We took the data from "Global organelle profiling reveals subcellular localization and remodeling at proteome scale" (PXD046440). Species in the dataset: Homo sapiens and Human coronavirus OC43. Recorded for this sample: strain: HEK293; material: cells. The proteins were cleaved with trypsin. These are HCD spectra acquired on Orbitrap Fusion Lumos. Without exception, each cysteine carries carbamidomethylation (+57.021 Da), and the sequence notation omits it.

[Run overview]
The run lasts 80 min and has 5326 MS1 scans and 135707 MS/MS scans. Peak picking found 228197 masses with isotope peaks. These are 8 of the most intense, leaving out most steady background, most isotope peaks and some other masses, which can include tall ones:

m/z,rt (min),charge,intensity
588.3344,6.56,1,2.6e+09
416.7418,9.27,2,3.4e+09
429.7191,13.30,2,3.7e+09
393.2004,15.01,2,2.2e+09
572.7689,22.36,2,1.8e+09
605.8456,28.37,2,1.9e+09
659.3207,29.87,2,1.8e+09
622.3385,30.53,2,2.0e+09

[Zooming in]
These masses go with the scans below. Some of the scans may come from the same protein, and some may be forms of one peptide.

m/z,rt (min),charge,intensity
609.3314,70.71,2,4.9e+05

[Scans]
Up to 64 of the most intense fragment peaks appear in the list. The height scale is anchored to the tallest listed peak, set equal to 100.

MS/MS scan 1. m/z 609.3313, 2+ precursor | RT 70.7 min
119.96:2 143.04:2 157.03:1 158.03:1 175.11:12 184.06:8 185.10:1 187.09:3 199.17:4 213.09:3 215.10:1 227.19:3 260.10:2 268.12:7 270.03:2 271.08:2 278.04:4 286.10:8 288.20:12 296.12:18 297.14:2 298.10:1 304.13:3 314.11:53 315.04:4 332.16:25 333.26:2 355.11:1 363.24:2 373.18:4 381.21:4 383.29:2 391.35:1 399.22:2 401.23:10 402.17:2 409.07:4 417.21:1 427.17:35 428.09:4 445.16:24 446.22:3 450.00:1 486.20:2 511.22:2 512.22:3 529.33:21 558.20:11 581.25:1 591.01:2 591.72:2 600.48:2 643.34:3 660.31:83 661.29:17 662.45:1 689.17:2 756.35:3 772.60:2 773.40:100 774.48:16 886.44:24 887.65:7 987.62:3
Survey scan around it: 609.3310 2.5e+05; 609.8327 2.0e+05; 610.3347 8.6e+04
Interpretation: MSLNELEILR [0.90]
Protein: Coiled-coil domain-containing protein 146 (CCDC146, Q8IYE0)
Annotation:
mz,ion
175.11,y1
288.20,y2
332.16,b3
446.22,b4
558.20,b5-NH3

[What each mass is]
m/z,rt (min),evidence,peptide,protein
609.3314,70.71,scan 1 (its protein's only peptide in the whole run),MSLNELEILR,CCDC146 (rests on one peptide)